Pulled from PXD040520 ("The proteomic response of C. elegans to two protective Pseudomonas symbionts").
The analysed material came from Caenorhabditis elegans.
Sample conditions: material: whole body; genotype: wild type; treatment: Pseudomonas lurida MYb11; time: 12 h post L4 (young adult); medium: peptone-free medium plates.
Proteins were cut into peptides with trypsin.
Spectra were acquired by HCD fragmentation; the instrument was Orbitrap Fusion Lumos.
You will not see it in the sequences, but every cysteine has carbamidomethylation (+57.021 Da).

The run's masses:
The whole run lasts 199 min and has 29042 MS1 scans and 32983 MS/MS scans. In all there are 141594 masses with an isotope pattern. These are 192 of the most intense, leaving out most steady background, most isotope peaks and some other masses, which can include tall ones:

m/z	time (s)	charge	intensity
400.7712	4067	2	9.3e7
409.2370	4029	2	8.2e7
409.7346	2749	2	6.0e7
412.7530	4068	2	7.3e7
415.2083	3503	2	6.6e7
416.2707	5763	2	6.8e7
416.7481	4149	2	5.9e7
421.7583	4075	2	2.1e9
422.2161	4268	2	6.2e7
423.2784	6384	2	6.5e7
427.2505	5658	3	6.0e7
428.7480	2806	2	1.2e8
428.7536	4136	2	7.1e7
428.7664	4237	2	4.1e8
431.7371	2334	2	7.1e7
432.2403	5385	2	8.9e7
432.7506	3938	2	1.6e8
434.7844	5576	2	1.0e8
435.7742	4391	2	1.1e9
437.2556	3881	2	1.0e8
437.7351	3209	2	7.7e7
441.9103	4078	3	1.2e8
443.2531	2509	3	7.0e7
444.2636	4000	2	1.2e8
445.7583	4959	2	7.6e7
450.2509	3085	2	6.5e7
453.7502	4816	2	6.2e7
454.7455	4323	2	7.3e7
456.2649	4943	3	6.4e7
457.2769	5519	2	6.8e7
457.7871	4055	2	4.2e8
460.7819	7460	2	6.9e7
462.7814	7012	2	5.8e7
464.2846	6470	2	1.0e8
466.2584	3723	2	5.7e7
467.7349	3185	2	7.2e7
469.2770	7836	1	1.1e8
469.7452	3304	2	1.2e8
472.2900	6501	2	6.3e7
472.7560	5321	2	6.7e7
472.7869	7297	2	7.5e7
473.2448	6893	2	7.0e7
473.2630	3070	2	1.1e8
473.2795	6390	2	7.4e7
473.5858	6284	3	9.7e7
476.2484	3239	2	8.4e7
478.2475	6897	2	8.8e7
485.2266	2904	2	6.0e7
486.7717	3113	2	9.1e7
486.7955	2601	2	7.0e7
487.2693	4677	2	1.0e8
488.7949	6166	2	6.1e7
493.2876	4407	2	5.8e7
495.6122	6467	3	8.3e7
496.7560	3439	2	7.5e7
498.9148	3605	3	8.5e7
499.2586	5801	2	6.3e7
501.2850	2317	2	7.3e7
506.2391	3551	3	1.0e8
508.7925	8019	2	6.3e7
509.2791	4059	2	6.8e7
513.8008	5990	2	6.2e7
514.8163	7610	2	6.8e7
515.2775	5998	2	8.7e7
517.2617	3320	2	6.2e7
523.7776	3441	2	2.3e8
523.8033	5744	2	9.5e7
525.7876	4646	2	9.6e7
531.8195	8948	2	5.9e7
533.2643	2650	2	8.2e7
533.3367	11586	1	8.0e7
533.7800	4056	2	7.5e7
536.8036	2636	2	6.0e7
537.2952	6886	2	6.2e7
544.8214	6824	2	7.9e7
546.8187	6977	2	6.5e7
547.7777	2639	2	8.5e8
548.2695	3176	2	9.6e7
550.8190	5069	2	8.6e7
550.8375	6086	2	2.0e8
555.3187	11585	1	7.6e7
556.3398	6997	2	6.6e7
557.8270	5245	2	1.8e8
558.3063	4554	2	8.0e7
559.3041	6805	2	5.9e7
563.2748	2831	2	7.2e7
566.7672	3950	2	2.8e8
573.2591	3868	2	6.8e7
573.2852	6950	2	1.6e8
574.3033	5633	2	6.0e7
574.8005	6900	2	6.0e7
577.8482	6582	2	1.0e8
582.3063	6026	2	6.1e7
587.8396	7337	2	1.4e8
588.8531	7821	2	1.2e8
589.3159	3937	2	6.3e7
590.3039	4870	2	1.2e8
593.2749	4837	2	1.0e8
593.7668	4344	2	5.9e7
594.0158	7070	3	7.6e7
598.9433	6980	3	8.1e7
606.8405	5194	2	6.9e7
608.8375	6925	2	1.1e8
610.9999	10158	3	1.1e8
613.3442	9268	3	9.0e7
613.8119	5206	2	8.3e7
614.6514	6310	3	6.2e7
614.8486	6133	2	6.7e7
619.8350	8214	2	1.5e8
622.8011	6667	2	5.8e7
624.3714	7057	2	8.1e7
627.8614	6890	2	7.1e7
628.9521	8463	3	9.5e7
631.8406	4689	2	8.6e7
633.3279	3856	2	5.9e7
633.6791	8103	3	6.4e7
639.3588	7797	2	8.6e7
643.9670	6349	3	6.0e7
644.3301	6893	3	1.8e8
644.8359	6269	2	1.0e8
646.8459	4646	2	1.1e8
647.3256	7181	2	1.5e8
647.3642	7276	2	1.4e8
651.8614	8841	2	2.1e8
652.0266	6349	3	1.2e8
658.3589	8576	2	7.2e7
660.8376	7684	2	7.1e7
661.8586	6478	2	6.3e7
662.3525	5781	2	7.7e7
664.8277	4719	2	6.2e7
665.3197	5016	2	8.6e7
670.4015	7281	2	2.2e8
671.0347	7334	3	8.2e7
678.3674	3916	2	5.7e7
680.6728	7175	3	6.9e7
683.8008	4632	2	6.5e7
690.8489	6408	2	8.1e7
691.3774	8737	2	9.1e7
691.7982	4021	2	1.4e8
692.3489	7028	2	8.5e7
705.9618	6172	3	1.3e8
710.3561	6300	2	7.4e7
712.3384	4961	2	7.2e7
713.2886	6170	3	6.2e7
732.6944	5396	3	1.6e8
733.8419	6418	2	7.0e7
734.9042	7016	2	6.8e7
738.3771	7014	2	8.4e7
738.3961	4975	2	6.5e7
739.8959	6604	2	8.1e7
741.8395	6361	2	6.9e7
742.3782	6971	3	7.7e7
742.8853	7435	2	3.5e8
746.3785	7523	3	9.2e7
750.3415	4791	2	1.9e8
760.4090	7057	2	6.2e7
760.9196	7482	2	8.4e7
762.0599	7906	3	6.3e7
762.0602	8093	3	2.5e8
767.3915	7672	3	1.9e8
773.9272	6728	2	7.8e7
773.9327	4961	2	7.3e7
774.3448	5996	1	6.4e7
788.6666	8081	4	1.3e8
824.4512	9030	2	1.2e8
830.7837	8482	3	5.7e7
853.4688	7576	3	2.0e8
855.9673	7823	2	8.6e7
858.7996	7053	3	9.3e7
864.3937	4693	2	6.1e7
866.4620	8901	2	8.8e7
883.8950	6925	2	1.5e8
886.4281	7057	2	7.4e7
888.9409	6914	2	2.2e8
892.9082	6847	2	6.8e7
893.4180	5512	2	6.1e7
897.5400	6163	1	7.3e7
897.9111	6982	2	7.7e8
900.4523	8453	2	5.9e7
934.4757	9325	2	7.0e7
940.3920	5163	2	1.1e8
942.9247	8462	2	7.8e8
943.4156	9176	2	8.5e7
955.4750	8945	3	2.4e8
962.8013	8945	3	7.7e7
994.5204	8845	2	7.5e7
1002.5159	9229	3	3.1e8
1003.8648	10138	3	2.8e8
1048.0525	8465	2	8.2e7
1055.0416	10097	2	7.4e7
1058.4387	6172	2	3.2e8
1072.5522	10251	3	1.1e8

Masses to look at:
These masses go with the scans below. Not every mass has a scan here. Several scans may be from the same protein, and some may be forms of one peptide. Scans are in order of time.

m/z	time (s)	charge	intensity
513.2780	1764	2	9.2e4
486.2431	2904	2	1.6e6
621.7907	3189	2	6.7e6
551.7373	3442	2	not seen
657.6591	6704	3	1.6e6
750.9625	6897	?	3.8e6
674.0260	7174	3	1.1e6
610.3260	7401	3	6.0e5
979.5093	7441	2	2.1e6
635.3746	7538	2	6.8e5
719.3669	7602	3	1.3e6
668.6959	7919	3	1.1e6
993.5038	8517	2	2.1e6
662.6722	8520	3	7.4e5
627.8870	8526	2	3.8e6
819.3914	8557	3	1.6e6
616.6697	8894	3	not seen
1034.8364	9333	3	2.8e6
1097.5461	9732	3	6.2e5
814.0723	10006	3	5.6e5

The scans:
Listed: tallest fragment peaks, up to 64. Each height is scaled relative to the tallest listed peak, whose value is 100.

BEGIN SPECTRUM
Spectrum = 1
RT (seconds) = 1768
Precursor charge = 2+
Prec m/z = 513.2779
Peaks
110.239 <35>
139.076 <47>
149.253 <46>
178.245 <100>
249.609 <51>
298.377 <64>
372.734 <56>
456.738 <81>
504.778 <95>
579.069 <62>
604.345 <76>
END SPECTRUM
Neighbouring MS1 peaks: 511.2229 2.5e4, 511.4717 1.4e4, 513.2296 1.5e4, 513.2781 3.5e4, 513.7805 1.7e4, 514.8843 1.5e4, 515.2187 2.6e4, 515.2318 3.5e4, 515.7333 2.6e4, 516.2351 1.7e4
Peak identities: 604.345: y6; 456.738: y9²⁺ +GNH
Call: IGNHTASGIR
Probability correct: 0.60
Protein: DUF3598 domain-containing protein (C05D2.8, O45136), if the peptide is right

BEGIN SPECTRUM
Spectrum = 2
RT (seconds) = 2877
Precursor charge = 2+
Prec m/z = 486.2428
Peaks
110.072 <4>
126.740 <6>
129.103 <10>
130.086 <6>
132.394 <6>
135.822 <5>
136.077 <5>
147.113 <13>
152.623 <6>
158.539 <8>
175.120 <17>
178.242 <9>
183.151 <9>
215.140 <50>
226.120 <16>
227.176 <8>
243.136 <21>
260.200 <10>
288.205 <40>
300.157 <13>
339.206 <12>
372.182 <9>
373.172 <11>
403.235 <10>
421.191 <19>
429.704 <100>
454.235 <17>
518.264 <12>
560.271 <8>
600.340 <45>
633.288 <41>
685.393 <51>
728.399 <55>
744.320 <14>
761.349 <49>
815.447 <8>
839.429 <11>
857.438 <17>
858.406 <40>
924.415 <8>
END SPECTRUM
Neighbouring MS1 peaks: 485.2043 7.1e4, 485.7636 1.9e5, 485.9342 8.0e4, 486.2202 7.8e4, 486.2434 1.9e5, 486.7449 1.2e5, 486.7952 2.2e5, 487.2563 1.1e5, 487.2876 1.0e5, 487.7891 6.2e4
Peak identities: 175.120: y1 +R; 403.235: y3 +LD; 518.264: y4 +D; 633.288: y5 +D; 761.349: y6 +Q; 858.406: y7 +P; 429.704: y7²⁺; 339.206: b3 +IPQ; 454.235: b4 +D; 744.320: y6-NH3; 421.191: y7-NH3²⁺; 183.151: a2; 226.120: int(PQ)
Call: IPQDDLDR
Probability correct: 0.99
Protein: T-complex protein 1 subunit eta (cct-7, Q9TZS5)

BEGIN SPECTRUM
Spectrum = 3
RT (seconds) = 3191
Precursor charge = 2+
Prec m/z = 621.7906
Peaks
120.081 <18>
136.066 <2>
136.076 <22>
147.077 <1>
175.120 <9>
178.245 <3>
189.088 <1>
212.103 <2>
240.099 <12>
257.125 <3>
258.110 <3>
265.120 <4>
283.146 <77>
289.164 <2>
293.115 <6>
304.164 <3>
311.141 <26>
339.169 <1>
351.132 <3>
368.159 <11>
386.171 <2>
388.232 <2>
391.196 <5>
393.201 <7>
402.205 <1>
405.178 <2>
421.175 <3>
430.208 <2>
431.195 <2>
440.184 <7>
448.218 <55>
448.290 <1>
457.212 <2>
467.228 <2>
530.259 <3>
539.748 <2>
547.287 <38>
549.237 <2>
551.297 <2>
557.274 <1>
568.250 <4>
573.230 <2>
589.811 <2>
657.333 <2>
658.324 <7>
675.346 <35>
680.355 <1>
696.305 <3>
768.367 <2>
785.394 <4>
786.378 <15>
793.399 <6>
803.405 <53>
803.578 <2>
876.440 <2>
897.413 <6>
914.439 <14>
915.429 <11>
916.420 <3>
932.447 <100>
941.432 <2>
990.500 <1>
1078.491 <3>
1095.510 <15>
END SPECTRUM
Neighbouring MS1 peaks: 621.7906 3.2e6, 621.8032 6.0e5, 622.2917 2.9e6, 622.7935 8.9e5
Peak identities: 175.120: y1 +R; 304.164: y2 +E; 391.196: y3 +S; 448.218: y4 +G; 547.287: y5 +V; 675.346: y6 +Q; 803.405: y7 +Q; 402.205: y7²⁺; 932.447: y8 +E; 1095.510: y9 +Y; 311.141: b2 +FY; 440.184: b3 +E; 696.305: b5 +QQ; 430.208: y4-H2O; 431.195: y4-NH3; 530.259: y5-NH3; 657.333: y6-H2O; 658.324: y6-NH3; 785.394: y7-H2O; 786.378: y7-NH3; 393.201: y7-H2O²⁺; 914.439: y8-H2O; 915.429: y8-NH3; 1078.491: y9-NH3; 539.748: y9-NH3²⁺; 283.146: a2; 240.099: int(EQ-H2O); 257.125: int(QQ); 258.110: int(EQ); 265.120: int(YE-CO); 293.115: int(YE); 368.159: int(EQQ-H2O); 386.171: int(EQQ); 421.175: int(YEQ); 549.237: int(YEQQ); 120.081: imm(F); 136.076: imm(Y)
Call: FYEQQVGSER
Probability correct: 0.99
Protein: T-complex protein 1 subunit eta (cct-7, Q9TZS5)

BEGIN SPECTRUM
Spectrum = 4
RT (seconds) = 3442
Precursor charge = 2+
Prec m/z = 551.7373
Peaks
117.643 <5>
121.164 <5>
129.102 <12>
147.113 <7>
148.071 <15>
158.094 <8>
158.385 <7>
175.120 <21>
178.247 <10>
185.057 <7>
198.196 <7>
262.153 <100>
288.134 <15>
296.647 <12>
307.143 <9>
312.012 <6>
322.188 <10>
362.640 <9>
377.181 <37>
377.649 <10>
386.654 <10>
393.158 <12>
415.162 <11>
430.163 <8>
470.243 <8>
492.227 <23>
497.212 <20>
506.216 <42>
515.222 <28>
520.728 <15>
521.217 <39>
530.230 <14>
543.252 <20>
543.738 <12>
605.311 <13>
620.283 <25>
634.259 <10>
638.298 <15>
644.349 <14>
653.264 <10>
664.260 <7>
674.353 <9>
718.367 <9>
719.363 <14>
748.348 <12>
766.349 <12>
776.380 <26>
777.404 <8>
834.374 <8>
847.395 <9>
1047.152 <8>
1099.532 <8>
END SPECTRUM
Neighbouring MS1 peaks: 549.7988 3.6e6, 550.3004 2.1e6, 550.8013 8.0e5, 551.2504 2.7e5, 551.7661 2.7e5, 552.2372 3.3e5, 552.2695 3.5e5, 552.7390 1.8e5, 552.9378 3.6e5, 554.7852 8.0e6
Peak identities: nothing assigned
Call: unidentified

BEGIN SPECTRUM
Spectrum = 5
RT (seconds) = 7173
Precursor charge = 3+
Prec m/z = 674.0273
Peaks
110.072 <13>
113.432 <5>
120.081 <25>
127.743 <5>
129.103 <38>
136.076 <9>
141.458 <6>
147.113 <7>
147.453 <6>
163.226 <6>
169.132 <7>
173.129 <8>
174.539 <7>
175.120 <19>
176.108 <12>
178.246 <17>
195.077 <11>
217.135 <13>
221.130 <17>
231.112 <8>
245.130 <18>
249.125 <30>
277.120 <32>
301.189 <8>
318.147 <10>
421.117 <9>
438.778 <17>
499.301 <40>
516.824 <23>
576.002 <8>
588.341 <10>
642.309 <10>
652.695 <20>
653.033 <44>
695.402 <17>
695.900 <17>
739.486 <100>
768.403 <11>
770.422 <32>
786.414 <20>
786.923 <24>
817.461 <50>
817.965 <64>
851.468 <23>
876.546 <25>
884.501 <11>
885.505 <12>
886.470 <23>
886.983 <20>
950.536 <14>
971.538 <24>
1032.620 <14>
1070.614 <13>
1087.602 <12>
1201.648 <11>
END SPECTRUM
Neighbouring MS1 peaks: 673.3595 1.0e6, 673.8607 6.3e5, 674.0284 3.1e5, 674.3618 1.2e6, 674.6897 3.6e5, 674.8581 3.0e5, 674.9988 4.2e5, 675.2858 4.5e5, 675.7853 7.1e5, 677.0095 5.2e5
Peak identities: 175.120: y1 +R; 739.486: y6; 876.546: y7 +H; 438.778: y7²⁺; 516.824: y9²⁺ +GV; 695.402: y12²⁺ +IED; 817.461: y14²⁺ +PF; 195.077: b2-CH4SO; 652.695: precursor-CH4SO³⁺; 110.072: imm(H); 120.081: imm(F); 653.033: precursor-CH4SO³⁺ M+1; 695.900: y12²⁺ M+1; 817.965: y14²⁺ M+1
Call: (pyro)-QM(ox)KPFIEDGVHPQLLIR
Probability correct: 0.90
Protein: T-complex protein 1 subunit eta (cct-7, Q9TZS5)

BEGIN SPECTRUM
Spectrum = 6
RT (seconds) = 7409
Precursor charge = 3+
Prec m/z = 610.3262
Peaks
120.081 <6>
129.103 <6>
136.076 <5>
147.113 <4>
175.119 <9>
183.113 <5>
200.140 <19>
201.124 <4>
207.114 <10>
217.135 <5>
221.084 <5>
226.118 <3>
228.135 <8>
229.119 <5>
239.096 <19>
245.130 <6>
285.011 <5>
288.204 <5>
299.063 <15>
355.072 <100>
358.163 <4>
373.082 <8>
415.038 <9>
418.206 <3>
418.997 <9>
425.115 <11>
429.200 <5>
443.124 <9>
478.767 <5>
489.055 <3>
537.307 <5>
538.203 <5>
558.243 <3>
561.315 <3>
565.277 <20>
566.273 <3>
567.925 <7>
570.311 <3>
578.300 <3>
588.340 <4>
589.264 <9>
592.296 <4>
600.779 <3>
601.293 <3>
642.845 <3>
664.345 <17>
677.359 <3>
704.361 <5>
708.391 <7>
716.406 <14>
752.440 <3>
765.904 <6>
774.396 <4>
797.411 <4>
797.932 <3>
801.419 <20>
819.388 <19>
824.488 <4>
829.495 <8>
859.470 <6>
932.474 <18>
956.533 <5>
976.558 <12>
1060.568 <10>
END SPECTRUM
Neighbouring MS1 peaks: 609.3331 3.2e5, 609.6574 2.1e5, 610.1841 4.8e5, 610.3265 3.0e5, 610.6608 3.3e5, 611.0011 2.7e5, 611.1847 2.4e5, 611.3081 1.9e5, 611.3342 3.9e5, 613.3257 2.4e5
Peak identities: 175.119: y1 +R; 288.204: y2 +L; 704.361: y6; 819.388: y7 +N(deam); 932.474: y8 +I; 1060.568: y9 +K; 708.391: y12²⁺ +LEI; 765.904: y13²⁺ +D; 801.419: y14²⁺ +A; 228.135: b2 +NL; 642.845: y11-H2O²⁺; 200.140: a2; 358.163: int(DLE); 429.200: int(ADLE)
Call: NLADLEIKIN(deam)GETELR
Probability correct: 0.99
Protein: T-complex protein 1 subunit eta (cct-7, Q9TZS5)

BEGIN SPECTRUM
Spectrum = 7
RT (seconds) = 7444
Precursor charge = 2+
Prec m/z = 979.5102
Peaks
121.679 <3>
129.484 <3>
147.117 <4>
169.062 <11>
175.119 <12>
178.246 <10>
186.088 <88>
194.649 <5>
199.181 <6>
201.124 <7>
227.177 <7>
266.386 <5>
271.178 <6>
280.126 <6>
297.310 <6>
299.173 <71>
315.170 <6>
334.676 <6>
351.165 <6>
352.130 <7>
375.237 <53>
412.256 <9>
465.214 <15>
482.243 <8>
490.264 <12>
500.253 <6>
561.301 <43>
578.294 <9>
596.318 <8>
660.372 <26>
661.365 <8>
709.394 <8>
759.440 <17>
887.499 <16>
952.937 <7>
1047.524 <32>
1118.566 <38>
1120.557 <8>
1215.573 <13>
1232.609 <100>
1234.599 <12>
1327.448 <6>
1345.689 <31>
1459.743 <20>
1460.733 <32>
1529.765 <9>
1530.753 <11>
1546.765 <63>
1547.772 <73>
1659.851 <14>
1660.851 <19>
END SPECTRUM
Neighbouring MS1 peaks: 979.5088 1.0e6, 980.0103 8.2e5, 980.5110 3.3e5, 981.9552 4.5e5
Peak identities: 175.119: y1 +R; 375.237: y3 +SI; 490.264: y4 +D; 561.301: y5 +A; 660.372: y6 +V; 759.440: y7 +V; 887.499: y8 +Q; 1047.524: y9 +C; 1118.566: y10 +A; 1232.609: y11 +N; 1345.689: y12 +I; 1459.743: y13 +N; 1546.765: y14 +S; 1659.851: y15 +I; 186.088: b2 +GQ; 299.173: b3 +I; 412.256: b4 +I; 1215.573: y11-NH3; 1529.765: y14-NH3; 169.062: b2-NH3; 709.394: b7-NH3; 271.178: a3; 199.181: int(II-CO); 201.124: int(IS); 227.177: int(II); 315.170: int(ISN); 1547.772: y14 M+1; 1660.851: y15 M+1
Call: GQIISNINACQVVADSIR
Probability correct: 0.99
Protein: T-complex protein 1 subunit eta (cct-7, Q9TZS5)

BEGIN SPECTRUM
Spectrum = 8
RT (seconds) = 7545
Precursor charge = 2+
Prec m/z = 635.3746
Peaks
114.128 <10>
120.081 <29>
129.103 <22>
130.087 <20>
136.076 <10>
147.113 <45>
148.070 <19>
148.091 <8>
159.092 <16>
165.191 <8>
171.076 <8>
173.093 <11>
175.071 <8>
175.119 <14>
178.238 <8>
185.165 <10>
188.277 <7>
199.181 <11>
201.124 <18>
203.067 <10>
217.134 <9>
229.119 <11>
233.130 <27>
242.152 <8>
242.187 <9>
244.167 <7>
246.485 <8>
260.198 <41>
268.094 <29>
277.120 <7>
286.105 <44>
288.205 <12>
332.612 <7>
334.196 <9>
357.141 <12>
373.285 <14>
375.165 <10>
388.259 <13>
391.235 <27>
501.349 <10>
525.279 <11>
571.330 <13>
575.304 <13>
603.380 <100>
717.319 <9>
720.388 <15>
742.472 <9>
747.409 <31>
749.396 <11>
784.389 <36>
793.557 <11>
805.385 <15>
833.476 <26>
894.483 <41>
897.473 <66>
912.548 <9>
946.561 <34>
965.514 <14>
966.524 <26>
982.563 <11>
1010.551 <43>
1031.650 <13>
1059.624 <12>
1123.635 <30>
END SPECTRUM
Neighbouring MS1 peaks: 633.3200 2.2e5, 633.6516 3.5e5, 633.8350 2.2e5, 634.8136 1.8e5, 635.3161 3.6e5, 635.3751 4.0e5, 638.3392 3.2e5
Peak identities: 147.113: y1 +K; 260.198: y2 +L; 373.285: y3 +L; 793.557: y7; 784.389: b6; 897.473: b7 +I; 1010.551: b8 +L; 1123.635: b9 +L; 129.103: y1-H2O; 130.087: y1-NH3; 242.187: y2-H2O; 720.388: b6-CH4SO; 833.476: b7-CH4SO; 946.561: b8-CH4SO; 982.563: a8; 603.380: precursor-CH4SO²⁺
Call: (ac)-MM(ox)RPPIILLK
Probability correct: 0.70
Close rivals: (ac)-M(ox)MRPPIILLK, probability 0.25
The fragments leave the site open.
Protein: T-complex protein 1 subunit eta (cct-7, Q9TZS5)
Probably mixed in: DSTAFDMIQIK (2+, m/z 634.81): 203.067: b2; 388.259: y3; 747.409: y6; 894.483: y7; 965.514: y8

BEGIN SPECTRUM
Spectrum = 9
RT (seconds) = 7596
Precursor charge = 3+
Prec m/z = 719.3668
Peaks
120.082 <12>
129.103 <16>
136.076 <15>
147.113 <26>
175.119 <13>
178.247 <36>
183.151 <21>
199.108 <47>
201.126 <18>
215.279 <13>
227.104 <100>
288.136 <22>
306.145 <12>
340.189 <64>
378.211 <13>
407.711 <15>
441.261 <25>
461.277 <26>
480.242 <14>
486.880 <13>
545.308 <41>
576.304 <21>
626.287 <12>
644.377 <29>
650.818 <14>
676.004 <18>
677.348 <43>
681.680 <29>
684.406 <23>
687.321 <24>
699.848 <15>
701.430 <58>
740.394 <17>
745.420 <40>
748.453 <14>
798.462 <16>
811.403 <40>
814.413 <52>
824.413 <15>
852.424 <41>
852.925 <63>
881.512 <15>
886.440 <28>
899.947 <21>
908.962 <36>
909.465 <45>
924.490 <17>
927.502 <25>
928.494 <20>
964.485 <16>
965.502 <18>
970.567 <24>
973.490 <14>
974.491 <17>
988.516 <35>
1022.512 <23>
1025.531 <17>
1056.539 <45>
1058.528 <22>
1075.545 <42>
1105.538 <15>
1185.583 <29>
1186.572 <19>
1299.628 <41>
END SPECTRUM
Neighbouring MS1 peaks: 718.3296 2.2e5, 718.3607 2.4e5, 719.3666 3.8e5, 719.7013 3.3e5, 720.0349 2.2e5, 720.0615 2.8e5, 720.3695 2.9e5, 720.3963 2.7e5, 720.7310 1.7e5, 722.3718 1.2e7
Peak identities: 147.113: y1 +K; 461.277: y4 +TNV; 576.304: y5 +D; 677.348: y6 +T; 814.413: y7 +H; 407.711: y7²⁺; 927.502: y8 +L; 1056.539: y9 +E; 1185.583: y10 +E; 1299.628: y11 +N; 699.848: y12²⁺ +V; 852.424: y15²⁺ +GTF; 908.962: y16²⁺ +I; 973.490: y17²⁺ +E; 681.680: y18³⁺ +P; 340.189: b3 +IPE; 129.103: y1-H2O; 899.947: y16-H2O²⁺; 964.485: y17-H2O²⁺; 740.394: b7-H2O; 183.151: a2; 288.136: int(GTF-H2O); 306.145: int(GTF); 120.082: imm(F); 852.925: y15²⁺ M+1; 909.465: y16²⁺ M+1
Call: IPEIGTFVNEELHTDTNVK
Probability correct: 0.99
Protein: DUF3598 domain-containing protein (C05D2.8, O45136)

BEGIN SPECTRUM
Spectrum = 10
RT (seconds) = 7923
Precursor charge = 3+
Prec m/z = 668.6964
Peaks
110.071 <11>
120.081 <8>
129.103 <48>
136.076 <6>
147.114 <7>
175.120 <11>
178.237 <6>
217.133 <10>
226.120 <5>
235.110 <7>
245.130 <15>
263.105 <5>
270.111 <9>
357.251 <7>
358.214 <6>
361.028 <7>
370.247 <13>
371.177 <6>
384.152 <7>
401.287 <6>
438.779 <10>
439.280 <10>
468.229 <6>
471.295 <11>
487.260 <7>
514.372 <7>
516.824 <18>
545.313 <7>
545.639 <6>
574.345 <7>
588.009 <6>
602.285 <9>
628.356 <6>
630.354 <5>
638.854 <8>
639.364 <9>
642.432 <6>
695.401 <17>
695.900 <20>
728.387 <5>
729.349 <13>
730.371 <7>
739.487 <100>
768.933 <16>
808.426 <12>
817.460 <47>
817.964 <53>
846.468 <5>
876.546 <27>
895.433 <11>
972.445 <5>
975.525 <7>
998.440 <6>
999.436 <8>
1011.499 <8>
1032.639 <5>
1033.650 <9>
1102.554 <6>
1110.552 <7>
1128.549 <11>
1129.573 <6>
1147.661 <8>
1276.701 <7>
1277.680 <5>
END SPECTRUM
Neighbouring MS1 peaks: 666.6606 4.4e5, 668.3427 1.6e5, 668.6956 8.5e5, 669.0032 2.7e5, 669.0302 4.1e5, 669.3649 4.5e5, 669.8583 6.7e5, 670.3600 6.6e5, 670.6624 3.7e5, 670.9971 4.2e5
Against scan 5, this peptide measures about 15.99 Da lighter. Recurring here: scan 5's y1, y6, y7, y7²⁺, y9²⁺, y12²⁺ and y14²⁺.
Peak identities: 175.120: y1 +R; 401.287: y3 +LI; 514.372: y4 +L; 642.432: y5 +Q; 739.487: y6 +P; 370.247: y6²⁺; 876.546: y7 +H; 438.779: y7²⁺; 1032.639: y9 +GV; 516.824: y9²⁺; 1147.661: y10 +D; 574.345: y10²⁺; 1276.701: y11 +E; 638.854: y11²⁺; 695.401: y12²⁺ +I; 768.933: y13²⁺ +F; 817.460: y14²⁺ +P; 545.313: y14³⁺; 588.009: y15³⁺ +K; 371.177: b3 +(pyro)-QMK; 468.229: b4 +P; 728.387: b6 +FI; 972.445: b8 +ED; 1128.549: b10 +GV; 630.354: y11-NH3²⁺; 1110.552: b10-H2O; 217.133: int(PF-CO); 226.120: int(PQ); 245.130: int(PF); 358.214: int(PFI); 487.260: int(PFIE); 602.285: int(PFIED); 110.071: imm(H); 120.081: imm(F); 439.280: y7²⁺ M+1; 695.900: y12²⁺ M+1; 817.964: y14²⁺ M+1
Call: (pyro)-QMKPFIEDGVHPQLLIR
Probability correct: 0.99
Protein: T-complex protein 1 subunit eta (cct-7, Q9TZS5)

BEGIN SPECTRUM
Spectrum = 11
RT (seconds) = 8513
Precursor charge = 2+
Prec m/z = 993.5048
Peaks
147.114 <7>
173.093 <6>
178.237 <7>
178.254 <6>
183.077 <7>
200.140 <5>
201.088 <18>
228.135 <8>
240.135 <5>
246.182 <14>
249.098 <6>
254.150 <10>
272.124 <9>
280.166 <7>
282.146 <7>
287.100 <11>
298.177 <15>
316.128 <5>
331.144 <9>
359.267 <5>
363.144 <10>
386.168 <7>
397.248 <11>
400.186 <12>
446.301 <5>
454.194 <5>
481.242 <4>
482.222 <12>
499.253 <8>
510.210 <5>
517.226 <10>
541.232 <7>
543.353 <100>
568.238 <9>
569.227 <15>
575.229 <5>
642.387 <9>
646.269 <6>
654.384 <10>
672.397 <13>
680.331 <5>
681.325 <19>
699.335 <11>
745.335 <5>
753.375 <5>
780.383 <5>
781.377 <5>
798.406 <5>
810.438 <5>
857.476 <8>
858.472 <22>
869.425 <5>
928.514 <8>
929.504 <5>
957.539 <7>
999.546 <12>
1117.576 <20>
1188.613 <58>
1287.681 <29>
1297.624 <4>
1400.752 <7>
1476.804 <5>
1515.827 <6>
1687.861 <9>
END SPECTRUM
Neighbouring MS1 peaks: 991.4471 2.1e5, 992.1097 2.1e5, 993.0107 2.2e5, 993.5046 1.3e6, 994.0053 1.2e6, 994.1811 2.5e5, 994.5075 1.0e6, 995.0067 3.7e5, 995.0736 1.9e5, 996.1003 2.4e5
Peak identities: 147.114: y1 +K; 246.182: y2 +V; 359.267: y3 +I; 446.301: y4 +S; 543.353: y5 +P; 672.397: y6 +E; 858.472: y7 +W; 957.539: y8 +V; 1117.576: y9 +C; 1188.613: y10 +A; 1287.681: y11 +V; 201.088: b2 +EA; 699.335: b7; 798.406: b8 +V; 654.384: y6-H2O; 183.077: b2-H2O; 282.146: b3-H2O; 454.194: b5-H2O; 568.238: b6-H2O; 569.227: b6-NH3; 681.325: b7-H2O; 781.377: b8-NH3; 173.093: a2; 200.140: int(NL-CO); 228.135: int(NL); 272.124: int(VGD); 280.166: int(PSI-H2O); 287.100: int(GDN); 298.177: int(PSI); 316.128: int(WE); 331.144: int(VAC); 386.168: int(VGDN); 397.248: int(PSIV); 400.186: int(GDNL); 517.226: int(ACVW); 575.229: int(CVWE)
Call: EAVGDNLVACVWEPSIVK
Probability correct: 0.99
Protein: T-complex protein 1 subunit eta (cct-7, Q9TZS5)

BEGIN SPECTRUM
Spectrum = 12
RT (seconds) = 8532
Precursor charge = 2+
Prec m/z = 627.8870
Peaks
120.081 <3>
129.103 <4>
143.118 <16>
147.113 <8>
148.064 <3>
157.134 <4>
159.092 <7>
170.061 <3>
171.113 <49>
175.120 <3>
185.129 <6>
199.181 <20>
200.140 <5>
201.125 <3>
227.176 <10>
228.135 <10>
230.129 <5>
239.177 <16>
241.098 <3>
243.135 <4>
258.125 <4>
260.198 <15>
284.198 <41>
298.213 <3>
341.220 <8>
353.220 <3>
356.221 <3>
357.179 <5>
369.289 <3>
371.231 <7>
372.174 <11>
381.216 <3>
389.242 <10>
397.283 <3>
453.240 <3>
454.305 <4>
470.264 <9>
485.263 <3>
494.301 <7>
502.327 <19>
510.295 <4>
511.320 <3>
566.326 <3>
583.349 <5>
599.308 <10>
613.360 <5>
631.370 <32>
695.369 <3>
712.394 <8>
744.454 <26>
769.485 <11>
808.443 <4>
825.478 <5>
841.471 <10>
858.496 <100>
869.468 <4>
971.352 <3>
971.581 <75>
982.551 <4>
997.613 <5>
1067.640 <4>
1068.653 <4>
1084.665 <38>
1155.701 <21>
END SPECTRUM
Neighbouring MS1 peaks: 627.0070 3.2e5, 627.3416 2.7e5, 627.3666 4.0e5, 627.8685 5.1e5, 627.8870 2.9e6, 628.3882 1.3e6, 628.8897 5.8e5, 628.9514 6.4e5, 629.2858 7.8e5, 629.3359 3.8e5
Peak identities: 147.113: y1 +K; 260.198: y2 +L; 389.242: y3 +E; 502.327: y4 +L; 631.370: y5 +E; 744.454: y6 +I; 858.496: y7 +N; 971.581: y8 +L; 1084.665: y9 +L; 1155.701: y10 +A; 171.113: b2 +VA; 284.198: b3 +L; 397.283: b4 +L; 129.103: y1-H2O; 371.231: y3-H2O; 613.360: y5-H2O; 841.471: y7-NH3; 1067.640: y9-NH3; 494.301: b5-NH3; 143.118: a2; 369.289: a4; 157.134: int(AL-CO); 185.129: int(AL); 199.181: int(LL-CO); 200.140: int(LN-CO); 227.176: int(LL); 228.135: int(LN); 243.135: int(IE); 298.213: int(ALL); 341.220: int(LLN); 356.221: int(IEL); 357.179: int(NIE); 454.305: int(LLNI); 470.264: int(LNIE); 485.263: int(IELE)
Call: VALLNIELELK
Probability correct: 0.99
Protein: T-complex protein 1 subunit eta (cct-7, Q9TZS5)

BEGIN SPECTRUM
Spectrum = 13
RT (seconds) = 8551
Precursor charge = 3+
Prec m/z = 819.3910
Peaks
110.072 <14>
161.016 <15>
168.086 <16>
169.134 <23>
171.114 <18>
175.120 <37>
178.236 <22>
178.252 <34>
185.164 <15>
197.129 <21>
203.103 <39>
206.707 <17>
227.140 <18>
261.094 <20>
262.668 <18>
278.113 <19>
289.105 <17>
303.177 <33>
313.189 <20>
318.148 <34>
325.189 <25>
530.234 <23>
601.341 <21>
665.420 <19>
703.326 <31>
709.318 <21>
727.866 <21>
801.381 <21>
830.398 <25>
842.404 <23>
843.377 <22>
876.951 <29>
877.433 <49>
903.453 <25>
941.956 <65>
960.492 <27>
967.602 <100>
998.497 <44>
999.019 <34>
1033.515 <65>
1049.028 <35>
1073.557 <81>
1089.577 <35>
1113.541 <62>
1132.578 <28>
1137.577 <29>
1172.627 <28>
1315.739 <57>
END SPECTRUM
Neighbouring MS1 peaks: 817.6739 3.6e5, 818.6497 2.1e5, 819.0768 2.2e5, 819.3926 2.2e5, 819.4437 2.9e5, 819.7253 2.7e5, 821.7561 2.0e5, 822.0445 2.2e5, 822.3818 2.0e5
Peak identities: 175.120: y1 +R; 843.377: y7; 727.866: y12²⁺; 877.433: y15²⁺ +ALD; 941.956: y16²⁺ +E; 998.497: y17²⁺ +L; 1049.028: y18²⁺ +T; 1113.541: y19²⁺ +E; 703.326: b6; 203.103: a2
Call: TEETLEALDRLNLDDFYGEGR
Probability correct: 0.90
Protein: Small ribosomal subunit protein uS5m (mrps-5, Q93425)

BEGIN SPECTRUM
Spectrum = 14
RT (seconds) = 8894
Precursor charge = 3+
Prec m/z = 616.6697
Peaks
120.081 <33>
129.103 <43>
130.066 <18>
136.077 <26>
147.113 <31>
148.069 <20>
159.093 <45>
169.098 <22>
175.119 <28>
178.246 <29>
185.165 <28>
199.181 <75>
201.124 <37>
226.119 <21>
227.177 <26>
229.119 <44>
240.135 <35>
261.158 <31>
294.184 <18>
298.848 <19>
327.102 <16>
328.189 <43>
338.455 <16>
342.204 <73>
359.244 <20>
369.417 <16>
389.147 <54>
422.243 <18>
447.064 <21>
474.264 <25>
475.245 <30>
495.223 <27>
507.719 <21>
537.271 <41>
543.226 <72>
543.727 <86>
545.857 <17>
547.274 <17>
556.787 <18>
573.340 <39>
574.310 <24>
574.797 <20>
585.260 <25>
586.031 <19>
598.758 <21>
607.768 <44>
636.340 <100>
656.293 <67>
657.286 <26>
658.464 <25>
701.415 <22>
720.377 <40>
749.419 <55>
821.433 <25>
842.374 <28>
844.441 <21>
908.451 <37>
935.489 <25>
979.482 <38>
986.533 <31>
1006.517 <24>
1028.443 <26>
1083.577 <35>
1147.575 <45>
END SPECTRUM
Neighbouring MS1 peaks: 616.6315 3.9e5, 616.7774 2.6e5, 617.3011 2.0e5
Peak identities: 175.119: y1 +R; 359.244: y3 +IA; 474.264: y4 +D; 573.340: y5 +V; 720.377: y6 +M(ox); 821.433: y7 +T; 908.451: y8 +S; 979.482: y9 +A; 1147.575: y11 +PA; 227.177: b2 +LL; 342.204: b3 +D; 701.415: b6 +IVF; 229.119: y4-NH3²⁺; 986.533: y10-CH4SO; 1083.577: y11-CH4SO; 199.181: a2; 240.135: int(PAA); 328.189: int(DIV); 120.081: imm(F)
Call: LLDIVFPAASTM(ox)VDIAR
Probability correct: 0.99
Protein: T-complex protein 1 subunit eta (cct-7, Q9TZS5)

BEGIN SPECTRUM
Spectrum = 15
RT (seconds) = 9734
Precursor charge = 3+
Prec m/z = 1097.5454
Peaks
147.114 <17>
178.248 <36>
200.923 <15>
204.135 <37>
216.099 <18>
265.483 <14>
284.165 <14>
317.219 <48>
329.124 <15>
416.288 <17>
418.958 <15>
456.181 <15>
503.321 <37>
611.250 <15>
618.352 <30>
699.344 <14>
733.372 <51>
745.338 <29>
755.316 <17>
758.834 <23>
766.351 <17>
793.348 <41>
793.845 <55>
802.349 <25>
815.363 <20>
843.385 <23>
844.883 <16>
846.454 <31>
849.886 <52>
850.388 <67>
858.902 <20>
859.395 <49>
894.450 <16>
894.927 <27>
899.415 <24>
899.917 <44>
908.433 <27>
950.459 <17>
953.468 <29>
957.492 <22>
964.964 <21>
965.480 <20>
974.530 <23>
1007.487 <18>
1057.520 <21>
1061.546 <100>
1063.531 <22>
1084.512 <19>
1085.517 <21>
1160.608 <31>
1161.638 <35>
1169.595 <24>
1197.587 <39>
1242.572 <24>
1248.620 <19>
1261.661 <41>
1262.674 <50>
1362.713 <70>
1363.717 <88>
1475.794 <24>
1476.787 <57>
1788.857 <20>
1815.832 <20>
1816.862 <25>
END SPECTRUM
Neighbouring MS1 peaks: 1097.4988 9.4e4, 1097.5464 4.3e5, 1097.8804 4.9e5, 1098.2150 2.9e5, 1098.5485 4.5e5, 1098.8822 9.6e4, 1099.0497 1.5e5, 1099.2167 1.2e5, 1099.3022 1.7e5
Peak identities: 147.114: y1 +K; 204.135: y2 +G; 317.219: y3 +L; 416.288: y4 +V; 503.321: y5 +S; 618.352: y6 +D; 733.372: y7 +D; 846.454: y8 +I; 974.530: y9 +Q; 1061.546: y10 +S; 1160.608: y11 +V; 1261.661: y12 +T; 1362.713: y13 +T; 1475.794: y14 +L; 1169.595: y23²⁺; 953.468: b8; 1197.587: b10 +LM; 815.363: b15²⁺; 858.902: b16²⁺ +S; 1815.832: b17 +V; 908.433: b17²⁺; 964.964: b18²⁺ +L; 957.492: y9-NH3; 849.886: b16-H2O²⁺; 850.388: b16-NH3²⁺; 899.415: b17-H2O²⁺; 899.917: b17-NH3²⁺; 216.099: int(SQ); 1262.674: y12 M+1; 1363.717: y13 M+1
Call: IPQDDLDRLMSACGGSVLTTVSQIDDSVLGK
Probability correct: 0.99
Protein: T-complex protein 1 subunit eta (cct-7, Q9TZS5)

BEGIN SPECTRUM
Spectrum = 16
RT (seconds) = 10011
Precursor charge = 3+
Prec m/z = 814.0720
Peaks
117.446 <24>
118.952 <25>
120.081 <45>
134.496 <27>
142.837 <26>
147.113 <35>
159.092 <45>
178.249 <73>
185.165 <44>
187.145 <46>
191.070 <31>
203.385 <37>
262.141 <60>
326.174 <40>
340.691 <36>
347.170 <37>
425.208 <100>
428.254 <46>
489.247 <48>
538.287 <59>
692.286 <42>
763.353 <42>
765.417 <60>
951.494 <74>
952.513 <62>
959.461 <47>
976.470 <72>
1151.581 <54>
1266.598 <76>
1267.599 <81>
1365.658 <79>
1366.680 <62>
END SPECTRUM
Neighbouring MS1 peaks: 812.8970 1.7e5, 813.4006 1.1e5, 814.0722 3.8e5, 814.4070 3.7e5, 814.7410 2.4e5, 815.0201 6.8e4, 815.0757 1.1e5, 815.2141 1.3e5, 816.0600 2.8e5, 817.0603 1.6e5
Peak identities: 147.113: y1 +K; 262.141: y2 +D; 425.208: y3 +Y; 538.287: y4 +L; 765.417: y6 +NI; 951.494: y7 +W; 1151.581: y9 +AE; 1266.598: y10 +D; 1365.658: y11 +V; 428.254: b4; 976.470: b9; 959.461: b9-NH3; 187.145: a2; 347.170: int(FQA); 120.081: imm(F); 159.092: imm(W); 1267.599: y10 M+1
Call: LTNVSDFQAVVDAEWNILYDK
Probability correct: 0.99
Protein: T-complex protein 1 subunit eta (cct-7, Q9TZS5)

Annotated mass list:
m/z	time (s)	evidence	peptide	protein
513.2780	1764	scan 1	IGNHTASGIR (uncertain)	C05D2.8, if the peptide is right
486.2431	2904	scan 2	IPQDDLDR	cct-7
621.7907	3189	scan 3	FYEQQVGSER	cct-7
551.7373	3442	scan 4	unknown	-
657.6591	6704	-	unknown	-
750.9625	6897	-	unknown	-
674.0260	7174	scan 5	(pyro)-QM(ox)KPFIEDGVHPQLLIR	cct-7
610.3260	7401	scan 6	NLADLEIKIN(deam)GETELR	cct-7
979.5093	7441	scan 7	GQIISNINACQVVADSIR	cct-7
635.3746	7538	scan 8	(ac)-MM(ox)RPPIILLK (site uncertain)	cct-7
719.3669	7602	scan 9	IPEIGTFVNEELHTDTNVK	C05D2.8
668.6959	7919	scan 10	(pyro)-QMKPFIEDGVHPQLLIR	cct-7
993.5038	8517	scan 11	EAVGDNLVACVWEPSIVK	cct-7
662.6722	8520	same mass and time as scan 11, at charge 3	EAVGDNLVACVWEPSIVK	cct-7
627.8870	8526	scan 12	VALLNIELELK	cct-7
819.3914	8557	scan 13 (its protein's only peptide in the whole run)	TEETLEALDRLNLDDFYGEGR	mrps-5 (rests on one peptide)
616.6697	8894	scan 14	LLDIVFPAASTM(ox)VDIAR	cct-7
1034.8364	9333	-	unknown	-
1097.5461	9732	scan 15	IPQDDLDRLMSACGGSVLTTVSQIDDSVLGK	cct-7
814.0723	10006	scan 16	LTNVSDFQAVVDAEWNILYDK	cct-7

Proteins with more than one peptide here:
- Scans 2, 3, 5, 6, 7, 8, 10, 11, 12, 14, 15 and 16: 11 peptides of T-complex protein 1 subunit eta (cct-7, Q9TZS5). These scans cover residues 1-10, 20-37, 68-84, 107-123, 135-150, 235-245, 255-275, 312-342, 346-355 and 480-497 of its 535 residues.